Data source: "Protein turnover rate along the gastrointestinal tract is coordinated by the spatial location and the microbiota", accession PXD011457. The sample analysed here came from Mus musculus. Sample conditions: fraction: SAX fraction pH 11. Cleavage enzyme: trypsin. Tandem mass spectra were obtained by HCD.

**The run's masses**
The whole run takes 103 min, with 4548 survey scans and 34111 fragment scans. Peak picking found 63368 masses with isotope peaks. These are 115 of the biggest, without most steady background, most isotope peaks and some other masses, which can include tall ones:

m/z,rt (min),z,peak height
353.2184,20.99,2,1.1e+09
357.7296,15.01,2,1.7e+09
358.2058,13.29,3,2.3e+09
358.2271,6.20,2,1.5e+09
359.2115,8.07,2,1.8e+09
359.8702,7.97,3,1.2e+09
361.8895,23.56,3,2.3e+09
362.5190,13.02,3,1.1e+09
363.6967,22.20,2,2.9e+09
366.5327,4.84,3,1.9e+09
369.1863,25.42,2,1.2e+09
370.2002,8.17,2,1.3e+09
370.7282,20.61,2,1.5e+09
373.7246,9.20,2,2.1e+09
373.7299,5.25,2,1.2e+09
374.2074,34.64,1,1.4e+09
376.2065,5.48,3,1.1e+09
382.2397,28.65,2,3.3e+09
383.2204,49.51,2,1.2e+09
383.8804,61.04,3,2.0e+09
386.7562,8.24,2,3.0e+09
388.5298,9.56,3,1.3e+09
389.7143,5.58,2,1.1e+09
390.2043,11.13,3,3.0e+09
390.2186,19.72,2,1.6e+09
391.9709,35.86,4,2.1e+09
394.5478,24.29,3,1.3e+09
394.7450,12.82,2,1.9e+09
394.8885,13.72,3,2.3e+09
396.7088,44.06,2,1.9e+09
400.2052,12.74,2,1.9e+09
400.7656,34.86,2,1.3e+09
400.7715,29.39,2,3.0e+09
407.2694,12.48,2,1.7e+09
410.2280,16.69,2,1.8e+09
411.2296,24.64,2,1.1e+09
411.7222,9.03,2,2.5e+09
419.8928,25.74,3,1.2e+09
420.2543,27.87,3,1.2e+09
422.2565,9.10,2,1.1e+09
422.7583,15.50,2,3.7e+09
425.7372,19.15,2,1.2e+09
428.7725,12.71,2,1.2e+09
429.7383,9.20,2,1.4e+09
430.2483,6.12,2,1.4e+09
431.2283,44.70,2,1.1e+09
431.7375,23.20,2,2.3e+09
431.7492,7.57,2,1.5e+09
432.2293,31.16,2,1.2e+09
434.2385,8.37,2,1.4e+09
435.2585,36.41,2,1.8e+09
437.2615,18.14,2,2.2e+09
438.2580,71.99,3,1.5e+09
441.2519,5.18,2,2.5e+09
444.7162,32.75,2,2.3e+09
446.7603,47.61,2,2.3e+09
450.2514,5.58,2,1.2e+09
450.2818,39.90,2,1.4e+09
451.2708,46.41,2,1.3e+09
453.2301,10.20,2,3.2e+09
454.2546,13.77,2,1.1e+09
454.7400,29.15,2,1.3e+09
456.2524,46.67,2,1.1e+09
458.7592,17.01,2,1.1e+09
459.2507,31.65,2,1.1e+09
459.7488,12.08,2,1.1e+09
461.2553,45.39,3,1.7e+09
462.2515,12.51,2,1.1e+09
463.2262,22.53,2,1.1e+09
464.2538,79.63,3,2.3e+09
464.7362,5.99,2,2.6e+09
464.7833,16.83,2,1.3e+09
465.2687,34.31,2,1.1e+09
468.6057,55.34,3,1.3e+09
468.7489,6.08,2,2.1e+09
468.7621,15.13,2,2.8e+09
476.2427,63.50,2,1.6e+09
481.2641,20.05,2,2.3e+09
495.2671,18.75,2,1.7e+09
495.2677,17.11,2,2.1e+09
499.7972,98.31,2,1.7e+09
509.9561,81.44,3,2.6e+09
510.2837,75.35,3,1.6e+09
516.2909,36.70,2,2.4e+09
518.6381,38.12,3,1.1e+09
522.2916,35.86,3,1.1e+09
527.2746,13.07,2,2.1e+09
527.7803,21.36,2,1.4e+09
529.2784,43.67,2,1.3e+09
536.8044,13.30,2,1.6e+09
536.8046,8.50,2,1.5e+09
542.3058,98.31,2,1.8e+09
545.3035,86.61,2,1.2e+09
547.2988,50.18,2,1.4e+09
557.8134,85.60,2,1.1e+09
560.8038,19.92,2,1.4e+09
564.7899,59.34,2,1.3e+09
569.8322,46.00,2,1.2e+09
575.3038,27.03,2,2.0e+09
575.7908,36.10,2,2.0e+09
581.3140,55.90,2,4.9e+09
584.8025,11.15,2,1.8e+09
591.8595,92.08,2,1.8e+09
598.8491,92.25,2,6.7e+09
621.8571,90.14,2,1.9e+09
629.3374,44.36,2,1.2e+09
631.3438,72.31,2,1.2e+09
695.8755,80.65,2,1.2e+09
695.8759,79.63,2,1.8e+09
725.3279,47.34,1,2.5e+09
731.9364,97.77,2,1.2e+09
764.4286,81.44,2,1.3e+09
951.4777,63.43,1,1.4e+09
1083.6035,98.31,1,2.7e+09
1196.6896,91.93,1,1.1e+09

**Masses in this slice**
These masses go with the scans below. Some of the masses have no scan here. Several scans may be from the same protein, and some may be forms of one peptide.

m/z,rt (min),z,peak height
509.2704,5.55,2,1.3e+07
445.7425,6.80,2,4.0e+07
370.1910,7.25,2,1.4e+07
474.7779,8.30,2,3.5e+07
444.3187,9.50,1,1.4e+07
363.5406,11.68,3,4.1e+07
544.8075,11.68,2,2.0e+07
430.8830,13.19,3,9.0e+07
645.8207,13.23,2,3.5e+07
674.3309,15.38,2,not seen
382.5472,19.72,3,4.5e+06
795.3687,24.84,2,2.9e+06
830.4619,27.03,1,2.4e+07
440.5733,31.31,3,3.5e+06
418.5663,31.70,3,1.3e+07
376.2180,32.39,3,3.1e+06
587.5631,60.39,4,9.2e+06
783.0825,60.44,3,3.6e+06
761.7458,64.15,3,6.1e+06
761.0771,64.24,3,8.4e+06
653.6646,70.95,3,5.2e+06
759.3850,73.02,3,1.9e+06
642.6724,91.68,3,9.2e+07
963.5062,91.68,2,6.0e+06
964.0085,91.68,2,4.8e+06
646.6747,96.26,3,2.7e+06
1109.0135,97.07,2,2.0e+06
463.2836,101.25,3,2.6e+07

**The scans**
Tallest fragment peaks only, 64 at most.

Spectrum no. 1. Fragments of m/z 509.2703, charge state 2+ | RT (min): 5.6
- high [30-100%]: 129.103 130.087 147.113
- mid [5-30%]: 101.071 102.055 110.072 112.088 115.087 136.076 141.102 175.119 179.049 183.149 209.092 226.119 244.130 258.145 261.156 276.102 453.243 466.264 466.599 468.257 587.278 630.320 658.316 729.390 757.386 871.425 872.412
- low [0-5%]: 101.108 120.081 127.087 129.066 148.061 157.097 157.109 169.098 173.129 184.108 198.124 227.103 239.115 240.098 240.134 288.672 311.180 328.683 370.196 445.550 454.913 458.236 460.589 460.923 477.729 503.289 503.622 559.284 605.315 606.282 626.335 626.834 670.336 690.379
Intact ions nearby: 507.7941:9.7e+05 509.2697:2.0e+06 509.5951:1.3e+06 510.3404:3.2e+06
Assignments:
m/z 147.113: y1+
m/z 261.156: y2+
m/z 458.236: b4+
m/z 587.278: b5+
m/z 658.316: b6+
m/z 757.386: b7+
m/z 871.425: b8+
m/z 129.103: y1-H2O+
m/z 130.087: y1-NH3+
m/z 244.130: y2-NH3+
m/z 169.098: b2-H2O+
m/z 559.284: a5+
m/z 630.320: a6+
m/z 729.390: a7+
m/z 101.108: imm(K)
m/z 102.055: imm(E)
m/z 112.088: imm(R-NH3)
Ranked matches:
- VSRDEAVNK [98%]
From: Polyribonucleotide nucleotidyltransferase 1, mitochondrial (Pnpt1, Q8K1R3)

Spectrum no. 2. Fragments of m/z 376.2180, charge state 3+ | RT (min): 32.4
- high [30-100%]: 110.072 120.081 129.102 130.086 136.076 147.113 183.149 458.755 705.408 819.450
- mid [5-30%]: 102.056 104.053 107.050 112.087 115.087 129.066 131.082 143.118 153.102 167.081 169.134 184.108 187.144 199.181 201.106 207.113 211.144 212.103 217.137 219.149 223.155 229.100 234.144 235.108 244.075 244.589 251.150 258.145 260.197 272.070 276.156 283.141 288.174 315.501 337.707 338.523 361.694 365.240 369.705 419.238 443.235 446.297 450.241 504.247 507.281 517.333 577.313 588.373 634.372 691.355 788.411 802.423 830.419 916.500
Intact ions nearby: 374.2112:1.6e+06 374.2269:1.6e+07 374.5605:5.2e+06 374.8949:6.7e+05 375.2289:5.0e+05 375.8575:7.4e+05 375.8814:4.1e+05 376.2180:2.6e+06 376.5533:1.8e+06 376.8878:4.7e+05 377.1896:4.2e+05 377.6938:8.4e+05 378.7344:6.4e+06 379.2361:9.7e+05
Assignments:
m/z 147.113: y1+
m/z 234.144: y2+
m/z 634.372: y5+
m/z 705.408: y6+
m/z 819.450: y7+
m/z 916.500: y8+
m/z 458.755: y8++
m/z 507.281: y9++
m/z 338.523: y9+++
m/z 211.144: b2+
m/z 129.102: y1-H2O+
m/z 130.086: y1-NH3+
m/z 802.423: y7-NH3+
m/z 450.241: y8-NH3++
m/z 183.149: a2+
m/z 283.141: internal PNA
m/z 104.053: imm(M)
m/z 112.087: imm(R-NH3)
Ranked matches:
- LPPNAMRISK [99%]
From: Enoyl-CoA delta isomerase 2 (Eci2, Q9WUR2)

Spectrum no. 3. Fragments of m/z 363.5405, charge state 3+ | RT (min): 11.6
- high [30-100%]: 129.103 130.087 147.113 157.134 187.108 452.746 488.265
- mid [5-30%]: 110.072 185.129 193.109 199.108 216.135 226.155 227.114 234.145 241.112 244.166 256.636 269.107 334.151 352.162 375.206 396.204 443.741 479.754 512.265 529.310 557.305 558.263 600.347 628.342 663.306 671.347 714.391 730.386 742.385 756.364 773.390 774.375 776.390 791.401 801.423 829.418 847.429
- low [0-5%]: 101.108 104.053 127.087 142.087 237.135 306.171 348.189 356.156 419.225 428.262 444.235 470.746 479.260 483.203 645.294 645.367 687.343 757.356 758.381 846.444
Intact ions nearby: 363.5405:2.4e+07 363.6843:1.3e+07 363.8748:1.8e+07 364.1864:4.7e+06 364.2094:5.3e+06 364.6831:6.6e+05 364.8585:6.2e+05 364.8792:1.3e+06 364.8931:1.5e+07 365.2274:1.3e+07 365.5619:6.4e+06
Assignments:
m/z 147.113: y1+
m/z 234.145: y2+
m/z 348.189: y3+
m/z 419.225: y4+
m/z 791.401: y7+
m/z 396.204: y7++
m/z 452.746: y8++
m/z 488.265: y9++
m/z 185.129: b2+
m/z 129.103: y1-H2O+
m/z 130.087: y1-NH3+
m/z 216.135: y2-H2O+
m/z 687.343: y6-NH3+
m/z 773.390: y7-H2O+
m/z 774.375: y7-NH3+
m/z 443.741: y8-H2O++
m/z 444.235: y8-NH3++
m/z 479.260: y9-H2O++
m/z 479.754: y9-NH3++
m/z 157.134: a2+
m/z 428.262: internal AISR
m/z 101.108: imm(K)
Ranked matches:
- LAISREANSK [99%]
From: Protein kinase C and casein kinase substrate in neurons protein 2 (Pacsin2, Q9WVE8)

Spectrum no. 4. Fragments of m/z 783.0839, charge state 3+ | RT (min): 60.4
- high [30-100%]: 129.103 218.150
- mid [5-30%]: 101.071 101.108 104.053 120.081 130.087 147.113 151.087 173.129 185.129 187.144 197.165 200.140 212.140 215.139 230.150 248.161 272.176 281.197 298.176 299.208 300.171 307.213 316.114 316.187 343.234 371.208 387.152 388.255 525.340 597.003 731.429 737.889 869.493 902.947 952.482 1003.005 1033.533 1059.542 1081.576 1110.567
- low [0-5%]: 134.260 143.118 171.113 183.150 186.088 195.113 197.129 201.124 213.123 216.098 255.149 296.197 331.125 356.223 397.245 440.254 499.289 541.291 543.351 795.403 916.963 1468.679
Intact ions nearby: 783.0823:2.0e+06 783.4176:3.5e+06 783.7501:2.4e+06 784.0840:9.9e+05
Assignments:
m/z 147.113: y1+
m/z 218.150: y2+
m/z 388.255: y4+
m/z 1033.533: y10+
m/z 737.889: y14++
m/z 795.403: y15++
m/z 902.947: y17++
m/z 952.482: y18++
m/z 1003.005: y19++
m/z 230.150: b2+
m/z 343.234: b3+
m/z 543.351: b5+
m/z 272.176: b5++
m/z 1059.542: b10+
m/z 129.103: y1-H2O+
m/z 130.087: y1-NH3+
m/z 200.140: y2-H2O+
m/z 201.124: y2-NH3+
m/z 499.289: y5-NH3+
m/z 212.140: b2-H2O+
m/z 213.123: b2-NH3+
m/z 525.340: b5-H2O+
m/z 371.208: b7-NH3++
m/z 101.108: a1+
m/z 143.118: internal GL-CO
m/z 171.113: internal GL
m/z 185.129: internal LA
m/z 186.088: internal QG
m/z 187.144: internal TI-CO
m/z 197.129: internal TI-H2O
m/z 215.139: internal TI
m/z 216.098: internal SQ
m/z 298.176: internal TIT-H2O
m/z 316.187: internal TIT
m/z 331.125: internal SQD
m/z 101.071: imm(Q)
m/z 104.053: imm(M)
Ranked matches:
- KTITVSQDEGVRPSTTMQGLAK [99%]
From: 3-ketoacyl-CoA thiolase A, peroxisomal (Acaa1a, Q921H8) (or a close relative)

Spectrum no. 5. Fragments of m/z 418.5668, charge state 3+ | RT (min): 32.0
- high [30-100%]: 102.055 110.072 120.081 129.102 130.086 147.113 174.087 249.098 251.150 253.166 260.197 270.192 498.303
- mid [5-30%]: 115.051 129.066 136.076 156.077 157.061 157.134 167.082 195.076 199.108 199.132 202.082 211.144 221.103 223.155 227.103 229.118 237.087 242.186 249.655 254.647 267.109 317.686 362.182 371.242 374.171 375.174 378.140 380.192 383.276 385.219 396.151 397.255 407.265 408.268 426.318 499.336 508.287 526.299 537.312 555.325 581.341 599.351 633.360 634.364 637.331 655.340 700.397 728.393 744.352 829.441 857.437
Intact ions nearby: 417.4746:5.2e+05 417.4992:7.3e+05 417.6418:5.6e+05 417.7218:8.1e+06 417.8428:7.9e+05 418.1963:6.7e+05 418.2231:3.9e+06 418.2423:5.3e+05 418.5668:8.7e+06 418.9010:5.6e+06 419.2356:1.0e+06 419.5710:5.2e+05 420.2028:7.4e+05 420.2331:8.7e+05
Assignments:
m/z 147.113: y1+
m/z 260.197: y2+
m/z 397.255: y3+
m/z 199.132: y3++
m/z 526.299: y4+
m/z 655.340: y5+
m/z 270.192: b2+
m/z 383.276: b3+
m/z 498.303: b4+
m/z 249.655: b4++
m/z 599.351: b5+
m/z 728.393: b6+
m/z 857.437: b7+
m/z 129.102: y1-H2O+
m/z 130.086: y1-NH3+
m/z 242.186: y2-H2O+
m/z 508.287: y4-H2O+
m/z 254.647: y4-H2O++
m/z 637.331: y5-H2O+
m/z 253.166: b2-NH3+
m/z 581.341: b5-H2O+
m/z 700.397: a6+
m/z 829.441: a7+
m/z 223.155: internal HL-CO
m/z 229.118: internal LD
m/z 249.098: internal EH-H2O
m/z 251.150: internal HL
m/z 267.109: internal EH
m/z 362.182: internal EHL-H2O
m/z 378.140: internal EEH-H2O
m/z 380.192: internal EHL
m/z 385.219: internal RLD
m/z 396.151: internal EEH
m/z 102.055: imm(E)
m/z 110.072: imm(H)
Ranked matches:
- IRLDTEEHLK [99%]
From: Polyribonucleotide nucleotidyltransferase 1, mitochondrial (Pnpt1, Q8K1R3)

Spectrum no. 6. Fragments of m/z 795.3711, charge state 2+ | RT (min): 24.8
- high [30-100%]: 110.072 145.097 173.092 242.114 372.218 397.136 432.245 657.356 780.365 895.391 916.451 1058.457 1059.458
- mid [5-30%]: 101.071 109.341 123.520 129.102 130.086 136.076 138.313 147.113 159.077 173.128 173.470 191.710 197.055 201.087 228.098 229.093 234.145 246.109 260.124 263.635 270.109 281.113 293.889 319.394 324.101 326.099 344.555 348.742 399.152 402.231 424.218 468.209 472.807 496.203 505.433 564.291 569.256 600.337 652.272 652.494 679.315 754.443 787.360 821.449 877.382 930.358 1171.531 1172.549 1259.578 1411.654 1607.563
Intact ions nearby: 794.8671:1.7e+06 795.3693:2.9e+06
Assignments:
m/z 147.113: y1+
m/z 564.291: y4+
m/z 679.315: y5+
m/z 780.365: y6+
m/z 895.391: y7+
m/z 1058.457: y8+
m/z 1171.531: y9+
m/z 173.092: b2+
m/z 260.124: b3+
m/z 129.102: y1-H2O+
m/z 130.086: y1-NH3+
m/z 877.382: y7-H2O+
m/z 242.114: b3-H2O+
m/z 145.097: a2+
m/z 228.098: internal SAS-H2O
m/z 246.109: internal SAS
m/z 136.076: imm(Y)
m/z 1059.458: y8+ M+1
Ranked matches:
- TASASLYDTDC[Carbamidomethyl]TRK isolated at M+1 [99%]
From: Coiled-coil domain-containing protein 186 (Ccdc186, Q8C9S4)

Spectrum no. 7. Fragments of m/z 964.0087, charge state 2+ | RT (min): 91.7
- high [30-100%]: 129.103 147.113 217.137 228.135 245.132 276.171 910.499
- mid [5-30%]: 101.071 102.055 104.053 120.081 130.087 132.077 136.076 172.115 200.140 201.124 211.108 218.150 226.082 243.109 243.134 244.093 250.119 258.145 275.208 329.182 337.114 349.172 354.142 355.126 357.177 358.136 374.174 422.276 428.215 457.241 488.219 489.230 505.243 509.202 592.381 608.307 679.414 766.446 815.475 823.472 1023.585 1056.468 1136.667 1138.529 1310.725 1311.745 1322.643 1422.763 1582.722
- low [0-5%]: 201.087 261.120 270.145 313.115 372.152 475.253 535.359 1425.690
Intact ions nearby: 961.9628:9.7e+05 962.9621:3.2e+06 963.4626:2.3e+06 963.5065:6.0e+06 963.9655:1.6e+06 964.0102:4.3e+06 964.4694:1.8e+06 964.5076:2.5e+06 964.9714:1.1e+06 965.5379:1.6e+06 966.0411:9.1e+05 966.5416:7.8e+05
Assignments:
m/z 147.113: y1+
m/z 275.208: y2+
m/z 422.276: y3+
m/z 535.359: y4+
m/z 592.381: y5+
m/z 679.414: y6+
m/z 766.446: y7+
m/z 823.472: y8+
m/z 910.499: y9+
m/z 1023.585: y10+
m/z 1136.667: y11+
m/z 1310.725: y13+
m/z 245.132: b2+
m/z 374.174: b3+
m/z 488.219: b4+
m/z 129.103: y1-H2O+
m/z 130.087: y1-NH3+
m/z 217.137: a2+
m/z 201.124: internal SL
m/z 226.082: internal EN-H2O
m/z 243.109: internal NQ
m/z 243.134: internal LE
m/z 244.093: internal EN
m/z 258.145: internal LSG
m/z 276.171: internal FK
m/z 354.142: internal ENQ-H2O
m/z 357.177: internal LEN
m/z 372.152: internal ENQ
m/z 101.071: imm(Q)
m/z 102.055: imm(E)
m/z 104.053: imm(M)
m/z 120.081: imm(F)
Ranked matches:
- MLENQSSLLSGSSGIFKK isolated at M+1 [99%]
From: Monocarboxylate transporter 10 (Slc16a10, Q3U9N9)

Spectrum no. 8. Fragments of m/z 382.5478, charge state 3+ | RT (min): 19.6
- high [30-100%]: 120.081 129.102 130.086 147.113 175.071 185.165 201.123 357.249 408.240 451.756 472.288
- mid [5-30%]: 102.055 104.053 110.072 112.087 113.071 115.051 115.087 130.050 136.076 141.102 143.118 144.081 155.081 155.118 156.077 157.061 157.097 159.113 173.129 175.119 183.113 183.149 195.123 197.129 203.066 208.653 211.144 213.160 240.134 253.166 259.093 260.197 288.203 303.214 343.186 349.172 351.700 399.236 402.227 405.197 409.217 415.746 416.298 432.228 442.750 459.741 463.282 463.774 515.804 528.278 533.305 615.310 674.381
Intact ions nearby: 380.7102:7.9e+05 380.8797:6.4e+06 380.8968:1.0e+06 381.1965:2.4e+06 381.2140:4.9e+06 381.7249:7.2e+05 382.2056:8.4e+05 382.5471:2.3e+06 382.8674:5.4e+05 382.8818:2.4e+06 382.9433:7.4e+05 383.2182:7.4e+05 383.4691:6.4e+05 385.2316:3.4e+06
Assignments:
m/z 147.113: y1+
m/z 303.214: y2+
m/z 416.298: y3+
m/z 208.653: y3++
m/z 674.381: y5+
m/z 415.746: y6++
m/z 472.288: y7++
m/z 515.804: y8++
m/z 203.066: b2+
m/z 129.102: y1-H2O+
m/z 130.086: y1-NH3+
m/z 463.282: y7-H2O++
m/z 463.774: y7-NH3++
m/z 175.071: a2+
m/z 399.236: internal LRE
m/z 528.278: internal LREE
m/z 102.055: imm(E)
m/z 112.087: imm(R-NH3)
Ranked matches:
- DSLREELRK [99%]
From: Coiled-coil domain-containing protein 186 (Ccdc186, Q8C9S4)

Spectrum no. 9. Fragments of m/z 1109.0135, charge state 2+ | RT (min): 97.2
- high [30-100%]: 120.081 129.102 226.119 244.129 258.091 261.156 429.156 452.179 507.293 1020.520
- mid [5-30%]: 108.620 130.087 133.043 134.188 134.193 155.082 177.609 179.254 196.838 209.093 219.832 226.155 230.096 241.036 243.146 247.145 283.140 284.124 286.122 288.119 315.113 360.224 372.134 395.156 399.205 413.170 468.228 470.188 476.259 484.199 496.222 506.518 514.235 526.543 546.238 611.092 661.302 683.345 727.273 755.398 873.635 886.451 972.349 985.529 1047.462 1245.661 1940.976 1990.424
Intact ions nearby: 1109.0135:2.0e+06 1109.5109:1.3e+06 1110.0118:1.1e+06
Assignments:
m/z 261.156: y2+
m/z 360.224: y3+
m/z 507.293: y4+
m/z 1020.520: y9+
m/z 1245.661: y11+
m/z 284.124: b3+
m/z 413.170: b4+
m/z 470.188: b5+
m/z 727.273: b7+
m/z 972.349: b9+
m/z 129.102: y1-H2O+
m/z 130.087: y1-NH3+
m/z 243.146: y2-H2O+
m/z 244.129: y2-NH3+
m/z 395.156: b4-H2O+
m/z 452.179: b5-H2O+
m/z 155.082: a2+
m/z 226.155: internal PK
m/z 230.096: internal PC[Carbamidomethyl]-CO
m/z 247.145: internal FV
m/z 258.091: internal PC[Carbamidomethyl]
m/z 286.122: internal PGM
m/z 288.119: internal TEG
m/z 315.113: internal GPC[Carbamidomethyl]
m/z 372.134: internal PC[Carbamidomethyl]N
m/z 399.205: internal PGML
m/z 429.156: internal GPC[Carbamidomethyl]N
m/z 514.235: internal PGMLD
m/z 661.302: internal PGMLDF
m/z 120.081: imm(F)
m/z 133.043: imm(C(cam))
Ranked matches:
- [Gln->pyro-Glu]-QATEGPC[Carbamidomethyl]NMPKPGMLDFVNK [90%]
From: Enoyl-CoA delta isomerase 2 (Eci2, Q9WUR2)

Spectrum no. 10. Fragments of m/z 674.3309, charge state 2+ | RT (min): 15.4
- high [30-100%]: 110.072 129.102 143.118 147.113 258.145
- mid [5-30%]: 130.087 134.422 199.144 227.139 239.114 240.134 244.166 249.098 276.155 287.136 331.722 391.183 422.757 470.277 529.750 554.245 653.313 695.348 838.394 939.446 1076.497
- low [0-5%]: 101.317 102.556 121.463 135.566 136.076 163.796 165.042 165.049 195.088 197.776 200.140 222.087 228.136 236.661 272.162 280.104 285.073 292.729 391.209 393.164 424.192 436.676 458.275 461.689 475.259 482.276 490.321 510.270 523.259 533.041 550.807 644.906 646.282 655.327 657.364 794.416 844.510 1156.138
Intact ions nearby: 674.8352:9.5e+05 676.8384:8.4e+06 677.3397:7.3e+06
Assignments:
m/z 147.113: y1+
m/z 276.155: y2+
m/z 391.183: y3+
m/z 554.245: y4+
m/z 653.313: y5+
m/z 838.394: y7+
m/z 939.446: y8+
m/z 1076.497: y9+
m/z 272.162: b2+
m/z 510.270: b4+
m/z 695.348: b6+
m/z 794.416: b7+
m/z 129.102: y1-H2O+
m/z 130.087: y1-NH3+
m/z 258.145: y2-H2O+
m/z 529.750: y9-H2O++
m/z 391.209: b3-H2O+
m/z 143.118: a1+
m/z 244.166: a2+
m/z 200.140: internal QV-CO
m/z 228.136: internal QV
m/z 239.114: internal TH
m/z 287.136: internal TGQ
m/z 424.192: internal HTGQ
m/z 110.072: imm(H)
m/z 136.076: imm(Y)
Ranked matches:
- [Carbamidomethyl]-ITHTGQVYDEK [70%]
From: NADH dehydrogenase [ubiquinone] iron-sulfur protein 6, mitochondrial (Ndufs6, P52503), if the peptide is right

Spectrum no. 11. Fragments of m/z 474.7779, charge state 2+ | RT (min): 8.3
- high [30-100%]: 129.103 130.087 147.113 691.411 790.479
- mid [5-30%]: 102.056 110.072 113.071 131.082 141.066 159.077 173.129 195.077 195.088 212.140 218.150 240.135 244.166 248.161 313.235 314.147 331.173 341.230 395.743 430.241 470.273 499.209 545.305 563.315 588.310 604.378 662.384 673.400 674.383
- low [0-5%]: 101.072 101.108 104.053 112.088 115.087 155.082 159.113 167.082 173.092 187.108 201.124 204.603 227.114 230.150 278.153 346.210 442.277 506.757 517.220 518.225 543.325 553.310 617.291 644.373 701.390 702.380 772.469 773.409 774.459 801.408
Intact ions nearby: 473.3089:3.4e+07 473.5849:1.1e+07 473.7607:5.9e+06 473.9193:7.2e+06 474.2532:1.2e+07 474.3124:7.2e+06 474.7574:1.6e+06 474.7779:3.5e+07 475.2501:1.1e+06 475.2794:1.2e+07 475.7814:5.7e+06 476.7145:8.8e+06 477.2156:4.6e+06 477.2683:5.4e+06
Assignments:
m/z 147.113: y1+
m/z 248.161: y2+
m/z 604.378: y5+
m/z 691.411: y6+
m/z 346.210: y6++
m/z 790.479: y7+
m/z 395.743: y7++
m/z 159.077: b2+
m/z 588.310: b6+
m/z 701.390: b7+
m/z 129.103: y1-H2O+
m/z 130.087: y1-NH3+
m/z 673.400: y6-H2O+
m/z 674.383: y6-NH3+
m/z 772.469: y7-H2O+
m/z 141.066: b2-H2O+
m/z 240.135: b3-H2O+
m/z 131.082: a2+
m/z 230.150: a3+
m/z 159.113: internal VS-CO
m/z 173.129: internal TV-CO
m/z 187.108: internal VS
m/z 201.124: internal TV
m/z 331.173: internal SSR
m/z 430.241: internal VSSR
m/z 101.108: imm(K)
m/z 112.088: imm(R-NH3)
Ranked matches:
- GTVSSRITK [99%]
From: GTP:AMP phosphotransferase AK3, mitochondrial (Ak3, Q9WTP7)

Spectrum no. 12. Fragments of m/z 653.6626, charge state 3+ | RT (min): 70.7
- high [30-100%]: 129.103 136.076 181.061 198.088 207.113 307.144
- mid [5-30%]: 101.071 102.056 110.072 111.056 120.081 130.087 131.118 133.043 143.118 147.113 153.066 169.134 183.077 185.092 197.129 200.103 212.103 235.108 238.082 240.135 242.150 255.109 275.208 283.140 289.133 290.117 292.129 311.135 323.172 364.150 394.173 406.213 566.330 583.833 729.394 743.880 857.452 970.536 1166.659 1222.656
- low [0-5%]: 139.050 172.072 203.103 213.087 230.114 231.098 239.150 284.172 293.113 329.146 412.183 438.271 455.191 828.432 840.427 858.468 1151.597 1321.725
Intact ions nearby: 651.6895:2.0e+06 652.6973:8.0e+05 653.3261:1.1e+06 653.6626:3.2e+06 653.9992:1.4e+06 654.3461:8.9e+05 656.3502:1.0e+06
Assignments:
m/z 147.113: y1+
m/z 275.208: y2+
m/z 566.330: y4+
m/z 729.394: y5+
m/z 857.452: y6+
m/z 970.536: y7+
m/z 1166.659: y9+
m/z 583.833: y9++
m/z 235.108: b2+
m/z 364.150: b3+
m/z 129.103: y1-H2O+
m/z 130.087: y1-NH3+
m/z 840.427: y6-NH3+
m/z 207.113: a2+
m/z 311.135: internal EAQ-H2O
m/z 329.146: internal EAQ
m/z 438.271: internal PVLQ
m/z 455.191: internal QYY
m/z 101.071: imm(Q)
m/z 102.056: imm(E)
m/z 136.076: imm(Y)
Ranked matches:
- AYEAQTEPVLQYYQKK [90%]
From: GTP:AMP phosphotransferase AK3, mitochondrial (Ak3, Q9WTP7)

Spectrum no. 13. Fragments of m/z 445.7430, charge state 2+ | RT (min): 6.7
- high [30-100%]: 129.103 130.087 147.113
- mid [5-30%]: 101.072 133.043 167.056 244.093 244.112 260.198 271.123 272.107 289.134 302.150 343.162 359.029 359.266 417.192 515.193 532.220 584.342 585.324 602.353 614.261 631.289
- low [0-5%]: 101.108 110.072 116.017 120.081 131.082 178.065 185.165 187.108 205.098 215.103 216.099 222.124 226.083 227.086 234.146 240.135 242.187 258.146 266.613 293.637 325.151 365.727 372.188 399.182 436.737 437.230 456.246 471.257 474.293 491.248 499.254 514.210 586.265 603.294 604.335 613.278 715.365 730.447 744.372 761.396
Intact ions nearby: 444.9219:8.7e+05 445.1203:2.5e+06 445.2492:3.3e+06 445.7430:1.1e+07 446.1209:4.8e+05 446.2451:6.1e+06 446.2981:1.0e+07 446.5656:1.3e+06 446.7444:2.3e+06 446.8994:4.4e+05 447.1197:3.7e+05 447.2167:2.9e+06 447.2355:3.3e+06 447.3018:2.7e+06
Assignments:
m/z 147.113: y1+
m/z 260.198: y2+
m/z 359.266: y3+
m/z 474.293: y4+
m/z 602.353: y5+
m/z 730.447: y6+
m/z 365.727: y6++
m/z 289.134: b2+
m/z 417.192: b3+
m/z 532.220: b4+
m/z 266.613: b4++
m/z 631.289: b5+
m/z 744.372: b6+
m/z 129.103: y1-H2O+
m/z 130.087: y1-NH3+
m/z 242.187: y2-H2O+
m/z 584.342: y5-H2O+
m/z 585.324: y5-NH3+
m/z 271.123: b2-H2O+
m/z 272.107: b2-NH3+
m/z 399.182: b3-H2O+
m/z 514.210: b4-H2O+
m/z 515.193: b4-NH3+
m/z 613.278: b5-H2O+
m/z 614.261: b5-NH3+
m/z 133.043: a1+
m/z 603.294: a5+
m/z 436.737: precursor-H2O++
m/z 437.230: precursor-NH3++
m/z 187.108: internal DV-CO
m/z 215.103: internal DV
m/z 216.099: internal QD-CO
m/z 244.093: internal QD
m/z 343.162: internal QDV
m/z 372.188: internal KQD
m/z 456.246: internal QDVL
m/z 471.257: internal KQDV
m/z 101.072: imm(Q)
m/z 101.108: imm(K)
Ranked matches:
- C[Carbamidomethyl]KQDVLK [99%]
From: Protein kinase C and casein kinase substrate in neurons protein 2 (Pacsin2, Q9WVE8)

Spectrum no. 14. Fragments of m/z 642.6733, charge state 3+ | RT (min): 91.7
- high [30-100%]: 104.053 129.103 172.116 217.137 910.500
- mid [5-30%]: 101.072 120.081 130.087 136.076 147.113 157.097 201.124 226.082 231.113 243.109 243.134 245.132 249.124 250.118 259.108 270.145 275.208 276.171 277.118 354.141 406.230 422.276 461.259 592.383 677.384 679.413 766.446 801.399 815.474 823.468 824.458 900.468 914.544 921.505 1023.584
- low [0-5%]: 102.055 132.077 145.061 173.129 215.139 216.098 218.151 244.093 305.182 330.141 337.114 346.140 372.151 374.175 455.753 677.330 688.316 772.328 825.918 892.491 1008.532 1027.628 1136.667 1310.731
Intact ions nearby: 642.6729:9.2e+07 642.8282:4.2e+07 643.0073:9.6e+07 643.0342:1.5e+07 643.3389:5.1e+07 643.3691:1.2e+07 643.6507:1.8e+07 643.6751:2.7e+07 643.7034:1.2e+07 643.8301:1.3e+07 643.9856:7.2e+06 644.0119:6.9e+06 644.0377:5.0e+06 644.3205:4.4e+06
Assignments:
m/z 147.113: y1+
m/z 275.208: y2+
m/z 422.276: y3+
m/z 592.383: y5+
m/z 679.413: y6+
m/z 766.446: y7+
m/z 823.468: y8+
m/z 910.500: y9+
m/z 455.753: y9++
m/z 1023.584: y10+
m/z 1136.667: y11+
m/z 1310.731: y13+
m/z 245.132: b2+
m/z 374.175: b3+
m/z 129.103: y1-H2O+
m/z 130.087: y1-NH3+
m/z 892.491: y9-H2O+
m/z 772.328: b7-H2O+
m/z 217.137: a2+
m/z 145.061: internal SG
m/z 173.129: internal SL-CO
m/z 201.124: internal SL
m/z 215.139: internal LE-CO
m/z 216.098: internal QS
m/z 226.082: internal EN-H2O
m/z 243.109: internal NQ
m/z 243.134: internal LE
m/z 244.093: internal EN
m/z 276.171: internal FK
m/z 330.141: internal NQS
m/z 354.141: internal ENQ-H2O
m/z 372.151: internal ENQ
m/z 101.072: imm(Q)
m/z 102.055: imm(E)
m/z 104.053: imm(M)
m/z 120.081: imm(F)
Ranked matches:
- MLENQSSLLSGSSGIFKK [99%]
From: Monocarboxylate transporter 10 (Slc16a10, Q3U9N9)

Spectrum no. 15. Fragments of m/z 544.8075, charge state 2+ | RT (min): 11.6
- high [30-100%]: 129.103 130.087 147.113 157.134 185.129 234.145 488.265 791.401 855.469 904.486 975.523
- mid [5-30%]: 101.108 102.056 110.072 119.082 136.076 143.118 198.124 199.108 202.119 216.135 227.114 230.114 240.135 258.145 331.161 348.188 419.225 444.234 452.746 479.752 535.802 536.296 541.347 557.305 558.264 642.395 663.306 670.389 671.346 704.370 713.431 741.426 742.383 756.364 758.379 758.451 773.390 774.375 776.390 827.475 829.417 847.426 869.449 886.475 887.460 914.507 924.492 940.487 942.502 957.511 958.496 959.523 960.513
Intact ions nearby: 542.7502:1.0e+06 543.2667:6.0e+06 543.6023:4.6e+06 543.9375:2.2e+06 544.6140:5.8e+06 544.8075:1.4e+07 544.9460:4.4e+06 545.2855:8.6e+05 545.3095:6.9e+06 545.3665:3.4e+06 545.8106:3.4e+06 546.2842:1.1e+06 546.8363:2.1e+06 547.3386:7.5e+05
The same neutral mass as scan 3, at another charge and at about the same time. Recurring here: scan 3's b2+, y1+, y2+, y3+, y4+, y7+, y8++ and y9++.
Assignments:
m/z 147.113: y1+
m/z 234.145: y2+
m/z 348.188: y3+
m/z 419.225: y4+
m/z 704.370: y6+
m/z 791.401: y7+
m/z 904.486: y8+
m/z 452.746: y8++
m/z 975.523: y9+
m/z 488.265: y9++
m/z 185.129: b2+
m/z 541.347: b5+
m/z 670.389: b6+
m/z 741.426: b7+
m/z 855.469: b8+
m/z 942.502: b9+
m/z 129.103: y1-H2O+
m/z 130.087: y1-NH3+
m/z 216.135: y2-H2O+
m/z 331.161: y3-NH3+
m/z 773.390: y7-H2O+
m/z 774.375: y7-NH3+
m/z 886.475: y8-H2O+
m/z 887.460: y8-NH3+
m/z 444.234: y8-NH3++
m/z 957.511: y9-H2O+
m/z 958.496: y9-NH3+
m/z 479.752: y9-NH3++
m/z 924.492: b9-H2O+
m/z 157.134: a2+
m/z 642.395: a6+
m/z 713.431: a7+
m/z 827.475: a8+
m/z 914.507: a9+
m/z 535.802: precursor-H2O++
m/z 536.296: precursor-NH3++
m/z 101.108: imm(K)
m/z 102.056: imm(E)
Ranked matches:
- LAISREANSK [99%]
From: Protein kinase C and casein kinase substrate in neurons protein 2 (Pacsin2, Q9WVE8)

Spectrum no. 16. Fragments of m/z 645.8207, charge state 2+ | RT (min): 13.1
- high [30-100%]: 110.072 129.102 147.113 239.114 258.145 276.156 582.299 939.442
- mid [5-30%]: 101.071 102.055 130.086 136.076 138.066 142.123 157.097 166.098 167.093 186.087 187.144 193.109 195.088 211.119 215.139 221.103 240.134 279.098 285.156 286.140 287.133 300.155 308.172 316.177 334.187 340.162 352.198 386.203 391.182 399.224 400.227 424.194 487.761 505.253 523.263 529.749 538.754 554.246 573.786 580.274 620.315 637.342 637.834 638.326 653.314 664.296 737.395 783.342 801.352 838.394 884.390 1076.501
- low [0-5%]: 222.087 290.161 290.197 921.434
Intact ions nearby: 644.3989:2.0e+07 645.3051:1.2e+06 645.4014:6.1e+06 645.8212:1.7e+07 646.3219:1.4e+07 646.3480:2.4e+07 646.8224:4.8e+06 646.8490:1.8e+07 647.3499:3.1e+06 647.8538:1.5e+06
Assignments:
m/z 147.113: y1+
m/z 276.156: y2+
m/z 391.182: y3+
m/z 554.246: y4+
m/z 653.314: y5+
m/z 838.394: y7+
m/z 939.442: y8+
m/z 1076.501: y9+
m/z 538.754: y9++
m/z 215.139: b2+
m/z 352.198: b3+
m/z 638.326: b6+
m/z 737.395: b7+
m/z 129.102: y1-H2O+
m/z 130.086: y1-NH3+
m/z 258.145: y2-H2O+
m/z 921.434: y8-H2O+
m/z 529.749: y9-H2O++
m/z 580.274: y10-H2O++
m/z 334.187: b3-H2O+
m/z 620.315: b6-H2O+
m/z 187.144: a2+
m/z 186.087: internal GQ
m/z 211.119: internal TH-CO
m/z 221.103: internal TH-H2O
m/z 239.114: internal TH
m/z 279.098: internal YD
m/z 285.156: internal GQV
m/z 287.133: internal TGQ
m/z 340.162: internal THT
m/z 386.203: internal TGQV
m/z 424.194: internal HTGQ
m/z 101.071: imm(Q)
m/z 102.055: imm(E)
m/z 110.072: imm(H)
m/z 136.076: imm(Y)
Ranked matches:
- ITHTGQVYDEK [99%]
From: NADH dehydrogenase [ubiquinone] iron-sulfur protein 6, mitochondrial (Ndufs6, P52503)

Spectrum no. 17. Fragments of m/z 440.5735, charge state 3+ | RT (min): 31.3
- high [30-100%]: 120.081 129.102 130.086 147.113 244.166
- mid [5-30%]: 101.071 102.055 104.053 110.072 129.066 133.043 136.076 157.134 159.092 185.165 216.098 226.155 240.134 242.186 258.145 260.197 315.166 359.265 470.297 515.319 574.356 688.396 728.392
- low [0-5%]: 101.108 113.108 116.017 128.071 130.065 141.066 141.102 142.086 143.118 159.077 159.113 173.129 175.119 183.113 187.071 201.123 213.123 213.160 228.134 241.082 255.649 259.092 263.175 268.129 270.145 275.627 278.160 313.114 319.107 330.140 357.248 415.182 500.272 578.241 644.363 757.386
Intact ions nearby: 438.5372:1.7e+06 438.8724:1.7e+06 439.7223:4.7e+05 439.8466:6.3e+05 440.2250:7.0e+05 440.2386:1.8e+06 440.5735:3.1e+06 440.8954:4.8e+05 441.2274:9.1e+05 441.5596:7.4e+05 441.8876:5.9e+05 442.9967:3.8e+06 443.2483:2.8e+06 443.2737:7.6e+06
Assignments:
m/z 147.113: y1+
m/z 260.197: y2+
m/z 359.265: y3+
m/z 244.166: y4++
m/z 574.356: y5+
m/z 688.396: y6+
m/z 242.186: b2+
m/z 500.272: b4+
m/z 129.102: y1-H2O+
m/z 130.086: y1-NH3+
m/z 470.297: y4-NH3+
m/z 315.166: internal SQV
m/z 330.140: internal NSQ
m/z 101.071: imm(Q)
m/z 101.108: imm(K)
m/z 102.055: imm(E)
m/z 104.053: imm(M)
Ranked matches:
- LKEEMNSQVIK isolated at M+1 [99%]
From: Coiled-coil domain-containing protein 186 (Ccdc186, Q8C9S4)

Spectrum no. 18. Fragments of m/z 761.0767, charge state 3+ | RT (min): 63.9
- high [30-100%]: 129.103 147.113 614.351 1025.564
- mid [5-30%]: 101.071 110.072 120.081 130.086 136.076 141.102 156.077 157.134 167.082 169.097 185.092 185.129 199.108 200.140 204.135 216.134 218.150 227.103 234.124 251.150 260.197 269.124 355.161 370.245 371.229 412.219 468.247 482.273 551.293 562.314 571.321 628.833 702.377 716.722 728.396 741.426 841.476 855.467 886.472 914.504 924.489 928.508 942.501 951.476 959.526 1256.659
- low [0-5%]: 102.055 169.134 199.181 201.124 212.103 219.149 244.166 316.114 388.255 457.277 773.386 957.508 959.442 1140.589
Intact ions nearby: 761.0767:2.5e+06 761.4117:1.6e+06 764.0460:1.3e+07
Relative to scan 15, the neutral mass is about 1192.61 Da heavier. Recurring here: scan 15's b2+, b7+, b8+, b9+ and y1+.
Assignments:
m/z 147.113: y1+
m/z 260.197: y2+
m/z 388.255: y3+
m/z 614.351: y5+
m/z 728.396: y6+
m/z 841.476: y7+
m/z 928.508: y8+
m/z 1025.564: y9+
m/z 1140.589: y10+
m/z 185.129: b2+
m/z 741.426: b7+
m/z 855.467: b8+
m/z 942.501: b9+
m/z 571.321: b11++
m/z 1256.659: b12+
m/z 628.833: b12++
m/z 129.103: y1-H2O+
m/z 130.086: y1-NH3+
m/z 370.245: y3-H2O+
m/z 371.229: y3-NH3+
m/z 924.489: b9-H2O+
m/z 562.314: b11-H2O++
m/z 157.134: a2+
m/z 914.504: a9+
m/z 167.082: internal PS-H2O
m/z 185.092: internal PS
m/z 199.108: internal PE-CO
m/z 200.140: internal KA
m/z 201.124: internal IS
m/z 212.103: internal NP
m/z 216.134: internal SK
m/z 227.103: internal PE
m/z 355.161: internal PEQ
m/z 412.219: internal KADP
m/z 468.247: internal PEQL
m/z 101.071: imm(Q)
m/z 102.055: imm(E)
Ranked matches:
- LAISREANSKADPSLNPEQLK [99%]
From: Protein kinase C and casein kinase substrate in neurons protein 2 (Pacsin2, Q9WVE8)

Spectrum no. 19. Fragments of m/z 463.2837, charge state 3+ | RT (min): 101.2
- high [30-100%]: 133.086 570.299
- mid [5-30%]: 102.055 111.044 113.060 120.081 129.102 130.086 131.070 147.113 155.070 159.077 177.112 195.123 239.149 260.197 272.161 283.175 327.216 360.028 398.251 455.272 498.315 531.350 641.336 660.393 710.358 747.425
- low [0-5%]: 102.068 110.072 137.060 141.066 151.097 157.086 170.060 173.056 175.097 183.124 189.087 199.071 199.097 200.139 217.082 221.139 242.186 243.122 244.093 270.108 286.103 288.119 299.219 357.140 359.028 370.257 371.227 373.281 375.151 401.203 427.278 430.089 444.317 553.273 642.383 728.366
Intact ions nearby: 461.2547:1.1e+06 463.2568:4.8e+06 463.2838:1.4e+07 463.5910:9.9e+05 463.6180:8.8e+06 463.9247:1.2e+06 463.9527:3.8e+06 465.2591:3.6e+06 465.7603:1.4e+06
Assignments: none made
Ranked matches: unknown
Several fragments fit a peptide of similar m/z: RAVAGDASESALLK (3+), giving y1+ 147.113, y2+ 260.197, b3+ 327.216, y3+ 373.281, b4+ 398.251, y4+ 444.317, b5+ 455.272, y5+ 531.350, b6+ 570.299, b7+ 641.336, y6+ 660.393, b8+ 728.366, y7+ 747.425

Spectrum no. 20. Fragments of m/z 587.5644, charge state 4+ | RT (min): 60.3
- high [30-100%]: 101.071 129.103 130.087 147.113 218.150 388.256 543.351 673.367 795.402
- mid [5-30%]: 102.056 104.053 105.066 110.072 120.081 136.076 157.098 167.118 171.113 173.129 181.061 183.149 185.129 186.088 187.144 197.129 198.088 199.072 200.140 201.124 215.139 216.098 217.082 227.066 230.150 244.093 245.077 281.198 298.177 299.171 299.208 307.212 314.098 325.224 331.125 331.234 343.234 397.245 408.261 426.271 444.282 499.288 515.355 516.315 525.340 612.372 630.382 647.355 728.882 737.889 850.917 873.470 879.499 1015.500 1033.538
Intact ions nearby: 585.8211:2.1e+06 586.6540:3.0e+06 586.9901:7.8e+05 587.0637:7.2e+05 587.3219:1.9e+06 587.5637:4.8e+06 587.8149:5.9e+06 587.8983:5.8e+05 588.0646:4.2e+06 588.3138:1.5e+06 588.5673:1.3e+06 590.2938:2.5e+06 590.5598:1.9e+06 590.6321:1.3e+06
Same neutral mass as scan 4, in a different charge state and at about the same time. The peaks in common include that scan's b3+, b5+, y1+, y2+, y4+, y10+, y14++ and y15++.
Assignments:
m/z 147.113: y1+
m/z 218.150: y2+
m/z 331.234: y3+
m/z 388.256: y4+
m/z 516.315: y5+
m/z 647.355: y6+
m/z 1033.538: y10+
m/z 673.367: y13++
m/z 737.889: y14++
m/z 795.402: y15++
m/z 230.150: b2+
m/z 343.234: b3+
m/z 444.282: b4+
m/z 543.351: b5+
m/z 630.382: b6+
m/z 873.470: b8+
m/z 129.103: y1-H2O+
m/z 130.087: y1-NH3+
m/z 200.140: y2-H2O+
m/z 201.124: y2-NH3+
m/z 499.288: y5-NH3+
m/z 728.882: y14-H2O++
m/z 850.917: y16-NH3++
m/z 325.224: b3-H2O+
m/z 426.271: b4-H2O+
m/z 525.340: b5-H2O+
m/z 612.372: b6-H2O+
m/z 515.355: a5+
m/z 157.098: internal GV
m/z 171.113: internal GL
m/z 185.129: internal LA
m/z 186.088: internal QG
m/z 187.144: internal TI-CO
m/z 197.129: internal TI-H2O
m/z 198.088: internal SQ-H2O
m/z 215.139: internal TI
m/z 216.098: internal SQ
m/z 217.082: internal DE-CO
m/z 227.066: internal DE-H2O
m/z 244.093: internal QD
m/z 245.077: internal DE
m/z 299.171: internal QGL
m/z 331.125: internal SQD
m/z 101.071: imm(Q)
m/z 102.056: imm(E)
m/z 104.053: imm(M)
Ranked matches:
- KTITVSQDEGVRPSTTMQGLAK [99%]
From: 3-ketoacyl-CoA thiolase A, peroxisomal (Acaa1a, Q921H8) (or a close relative)

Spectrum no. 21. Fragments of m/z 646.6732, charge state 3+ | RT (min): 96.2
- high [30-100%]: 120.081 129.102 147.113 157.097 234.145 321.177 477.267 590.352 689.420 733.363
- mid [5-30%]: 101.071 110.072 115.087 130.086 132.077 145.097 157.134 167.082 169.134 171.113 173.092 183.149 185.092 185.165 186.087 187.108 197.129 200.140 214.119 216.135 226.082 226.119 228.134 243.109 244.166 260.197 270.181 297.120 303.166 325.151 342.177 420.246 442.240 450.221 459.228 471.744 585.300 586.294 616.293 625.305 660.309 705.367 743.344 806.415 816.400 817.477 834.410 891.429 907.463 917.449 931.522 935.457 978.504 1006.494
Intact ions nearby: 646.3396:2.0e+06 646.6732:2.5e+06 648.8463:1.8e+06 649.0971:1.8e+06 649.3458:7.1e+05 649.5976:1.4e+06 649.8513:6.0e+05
Assignments: none made
Ranked matches: unidentified

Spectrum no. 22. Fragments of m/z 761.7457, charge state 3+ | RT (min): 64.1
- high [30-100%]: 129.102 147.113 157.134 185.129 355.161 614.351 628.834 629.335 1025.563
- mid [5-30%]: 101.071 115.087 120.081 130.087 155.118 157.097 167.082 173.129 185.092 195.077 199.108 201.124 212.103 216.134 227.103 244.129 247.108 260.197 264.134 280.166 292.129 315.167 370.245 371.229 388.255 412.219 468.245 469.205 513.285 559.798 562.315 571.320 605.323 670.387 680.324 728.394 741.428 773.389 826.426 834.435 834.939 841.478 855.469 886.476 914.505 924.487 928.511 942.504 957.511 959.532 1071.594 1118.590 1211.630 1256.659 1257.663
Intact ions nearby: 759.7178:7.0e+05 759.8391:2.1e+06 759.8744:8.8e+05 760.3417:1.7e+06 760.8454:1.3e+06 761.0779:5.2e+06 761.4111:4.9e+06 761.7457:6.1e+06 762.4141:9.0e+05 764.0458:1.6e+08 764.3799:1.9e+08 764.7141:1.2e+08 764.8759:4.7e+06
Assignments:
m/z 147.113: y1+
m/z 260.197: y2+
m/z 388.255: y3+
m/z 614.351: y5+
m/z 728.394: y6+
m/z 841.478: y7+
m/z 928.511: y8+
m/z 1025.563: y9+
m/z 513.285: y9++
m/z 1211.630: y11+
m/z 185.129: b2+
m/z 670.387: b6+
m/z 741.428: b7+
m/z 855.469: b8+
m/z 942.504: b9+
m/z 571.320: b11++
m/z 1256.659: b12+
m/z 628.834: b12++
m/z 834.435: b16++
m/z 129.102: y1-H2O+
m/z 130.087: y1-NH3+
m/z 370.245: y3-H2O+
m/z 371.229: y3-NH3+
m/z 924.487: b9-H2O+
m/z 562.315: b11-H2O++
m/z 157.134: a2+
m/z 914.505: a9+
m/z 157.097: internal PS-CO
m/z 167.082: internal PS-H2O
m/z 173.129: internal IS-CO
m/z 185.092: internal PS
m/z 199.108: internal PE-CO
m/z 201.124: internal IS
m/z 212.103: internal NP
m/z 216.134: internal SK
m/z 227.103: internal PE
m/z 315.167: internal KAD
m/z 355.161: internal PEQ
m/z 412.219: internal KADP
m/z 468.245: internal PEQL
m/z 469.205: internal NPEQ
m/z 101.071: imm(Q)
m/z 629.335: b12++ M+1
m/z 834.939: b16++ M+1
m/z 1257.663: b12+ M+1
Ranked matches:
- LAISREANSKADPSLNPEQLK isolated at M+2 [99%]
From: Protein kinase C and casein kinase substrate in neurons protein 2 (Pacsin2, Q9WVE8)

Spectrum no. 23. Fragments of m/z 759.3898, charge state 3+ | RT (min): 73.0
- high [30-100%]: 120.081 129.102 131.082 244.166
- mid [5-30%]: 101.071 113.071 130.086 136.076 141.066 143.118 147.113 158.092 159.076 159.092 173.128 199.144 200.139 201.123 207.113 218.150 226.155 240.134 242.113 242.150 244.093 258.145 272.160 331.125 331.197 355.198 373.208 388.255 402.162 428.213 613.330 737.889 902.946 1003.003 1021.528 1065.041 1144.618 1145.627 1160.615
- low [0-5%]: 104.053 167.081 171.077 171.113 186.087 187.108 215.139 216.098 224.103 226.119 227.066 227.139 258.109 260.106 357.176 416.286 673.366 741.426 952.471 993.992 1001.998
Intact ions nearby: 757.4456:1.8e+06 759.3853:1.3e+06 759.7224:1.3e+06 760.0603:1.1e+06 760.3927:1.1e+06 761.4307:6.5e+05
Assignments:
m/z 147.113: y1+
m/z 218.150: y2+
m/z 388.255: y4+
m/z 673.366: y13++
m/z 737.889: y14++
m/z 902.946: y17++
m/z 1003.003: y19++
m/z 159.076: b1+
m/z 272.160: b2+
m/z 373.208: b3+
m/z 129.102: y1-H2O+
m/z 130.086: y1-NH3+
m/z 200.139: y2-H2O+
m/z 201.123: y2-NH3+
m/z 993.992: y19-H2O++
m/z 355.198: b3-H2O+
m/z 131.082: a1+
m/z 244.166: a2+
m/z 143.118: internal GL-CO
m/z 158.092: internal QG-CO
m/z 171.113: internal GL
m/z 186.087: internal QG
m/z 187.108: internal VS
m/z 215.139: internal IT
m/z 216.098: internal SQ
m/z 242.150: internal GLA
m/z 244.093: internal QD
m/z 260.106: internal MQ
m/z 331.125: internal SQD
m/z 101.071: imm(Q)
m/z 104.053: imm(M)
Ranked matches:
- [Carbamidomethyl]-TITVSQDEGVRPSTTMQGLAK [35%]
From: 3-ketoacyl-CoA thiolase A, peroxisomal (Acaa1a, Q921H8) (or a close relative), if the peptide is right

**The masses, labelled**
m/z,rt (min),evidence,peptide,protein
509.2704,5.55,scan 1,VSRDEAVNK,Pnpt1
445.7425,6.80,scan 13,C[Carbamidomethyl]KQDVLK,Pacsin2
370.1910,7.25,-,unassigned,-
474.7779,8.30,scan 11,GTVSSRITK,Ak3
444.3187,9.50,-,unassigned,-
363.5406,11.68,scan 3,LAISREANSK,Pacsin2
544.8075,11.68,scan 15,LAISREANSK,Pacsin2
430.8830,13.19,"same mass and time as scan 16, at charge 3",ITHTGQVYDEK,Ndufs6
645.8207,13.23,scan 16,ITHTGQVYDEK,Ndufs6
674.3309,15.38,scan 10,[Carbamidomethyl]-ITHTGQVYDEK (uncertain),"Ndufs6, if the peptide is right"
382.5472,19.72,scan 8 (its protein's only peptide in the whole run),DSLREELRK,Ccdc186 (rests on one peptide)
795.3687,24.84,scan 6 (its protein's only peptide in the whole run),TASASLYDTDC[Carbamidomethyl]TRK isolated at M+1,Ccdc186 (rests on one peptide)
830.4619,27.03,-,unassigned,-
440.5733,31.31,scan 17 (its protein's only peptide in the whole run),LKEEMNSQVIK isolated at M+1,Ccdc186 (rests on one peptide)
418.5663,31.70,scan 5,IRLDTEEHLK,Pnpt1
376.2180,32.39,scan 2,LPPNAMRISK,Eci2
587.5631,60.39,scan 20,KTITVSQDEGVRPSTTMQGLAK,Acaa1a (or a close relative)
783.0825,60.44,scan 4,KTITVSQDEGVRPSTTMQGLAK,Acaa1a (or a close relative)
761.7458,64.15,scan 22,LAISREANSKADPSLNPEQLK isolated at M+2,Pacsin2
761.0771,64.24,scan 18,LAISREANSKADPSLNPEQLK,Pacsin2
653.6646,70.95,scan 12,AYEAQTEPVLQYYQKK,Ak3
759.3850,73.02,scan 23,[Carbamidomethyl]-TITVSQDEGVRPSTTMQGLAK (only a guess),"Acaa1a (or a close relative), if the peptide is right"
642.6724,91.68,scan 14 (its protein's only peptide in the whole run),MLENQSSLLSGSSGIFKK,Slc16a10 (rests on one peptide)
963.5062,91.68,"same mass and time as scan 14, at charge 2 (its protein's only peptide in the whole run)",MLENQSSLLSGSSGIFKK,Slc16a10 (rests on one peptide)
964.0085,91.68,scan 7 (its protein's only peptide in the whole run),MLENQSSLLSGSSGIFKK isolated at M+1,Slc16a10 (rests on one peptide)
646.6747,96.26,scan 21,unassigned,-
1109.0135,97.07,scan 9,[Gln->pyro-Glu]-QATEGPC[Carbamidomethyl]NMPKPGMLDFVNK,Eci2
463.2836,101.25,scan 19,unassigned,-

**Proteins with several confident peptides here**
- Scans 1 and 5: 2 peptides of Polyribonucleotide nucleotidyltransferase 1, mitochondrial (Pnpt1, Q8K1R3). These scans cover residues 307-325 of its 783 residues.
- Scans 2 and 9: 2 peptides of Enoyl-CoA delta isomerase 2 (Eci2, Q9WUR2). These scans cover residues 69-88 and 337-346 of its 391 residues.
- Scans 3, 13, 15, 18 and 22: 3 peptides of Protein kinase C and casein kinase substrate in neurons protein 2 (Pacsin2, Q9WVE8). These scans cover residues 168-188 and 197-203 of its 486 residues.
- Scans 6, 8 and 17: 3 peptides of Coiled-coil domain-containing protein 186 (Ccdc186, Q8C9S4). These scans cover residues 153-166, 250-258 and 400-410 of its 917 residues.
- Scans 11 and 12: 2 peptides of GTP:AMP phosphotransferase AK3, mitochondrial (Ak3, Q9WTP7). These scans cover residues 21-29 and 175-190 of its 227 residues.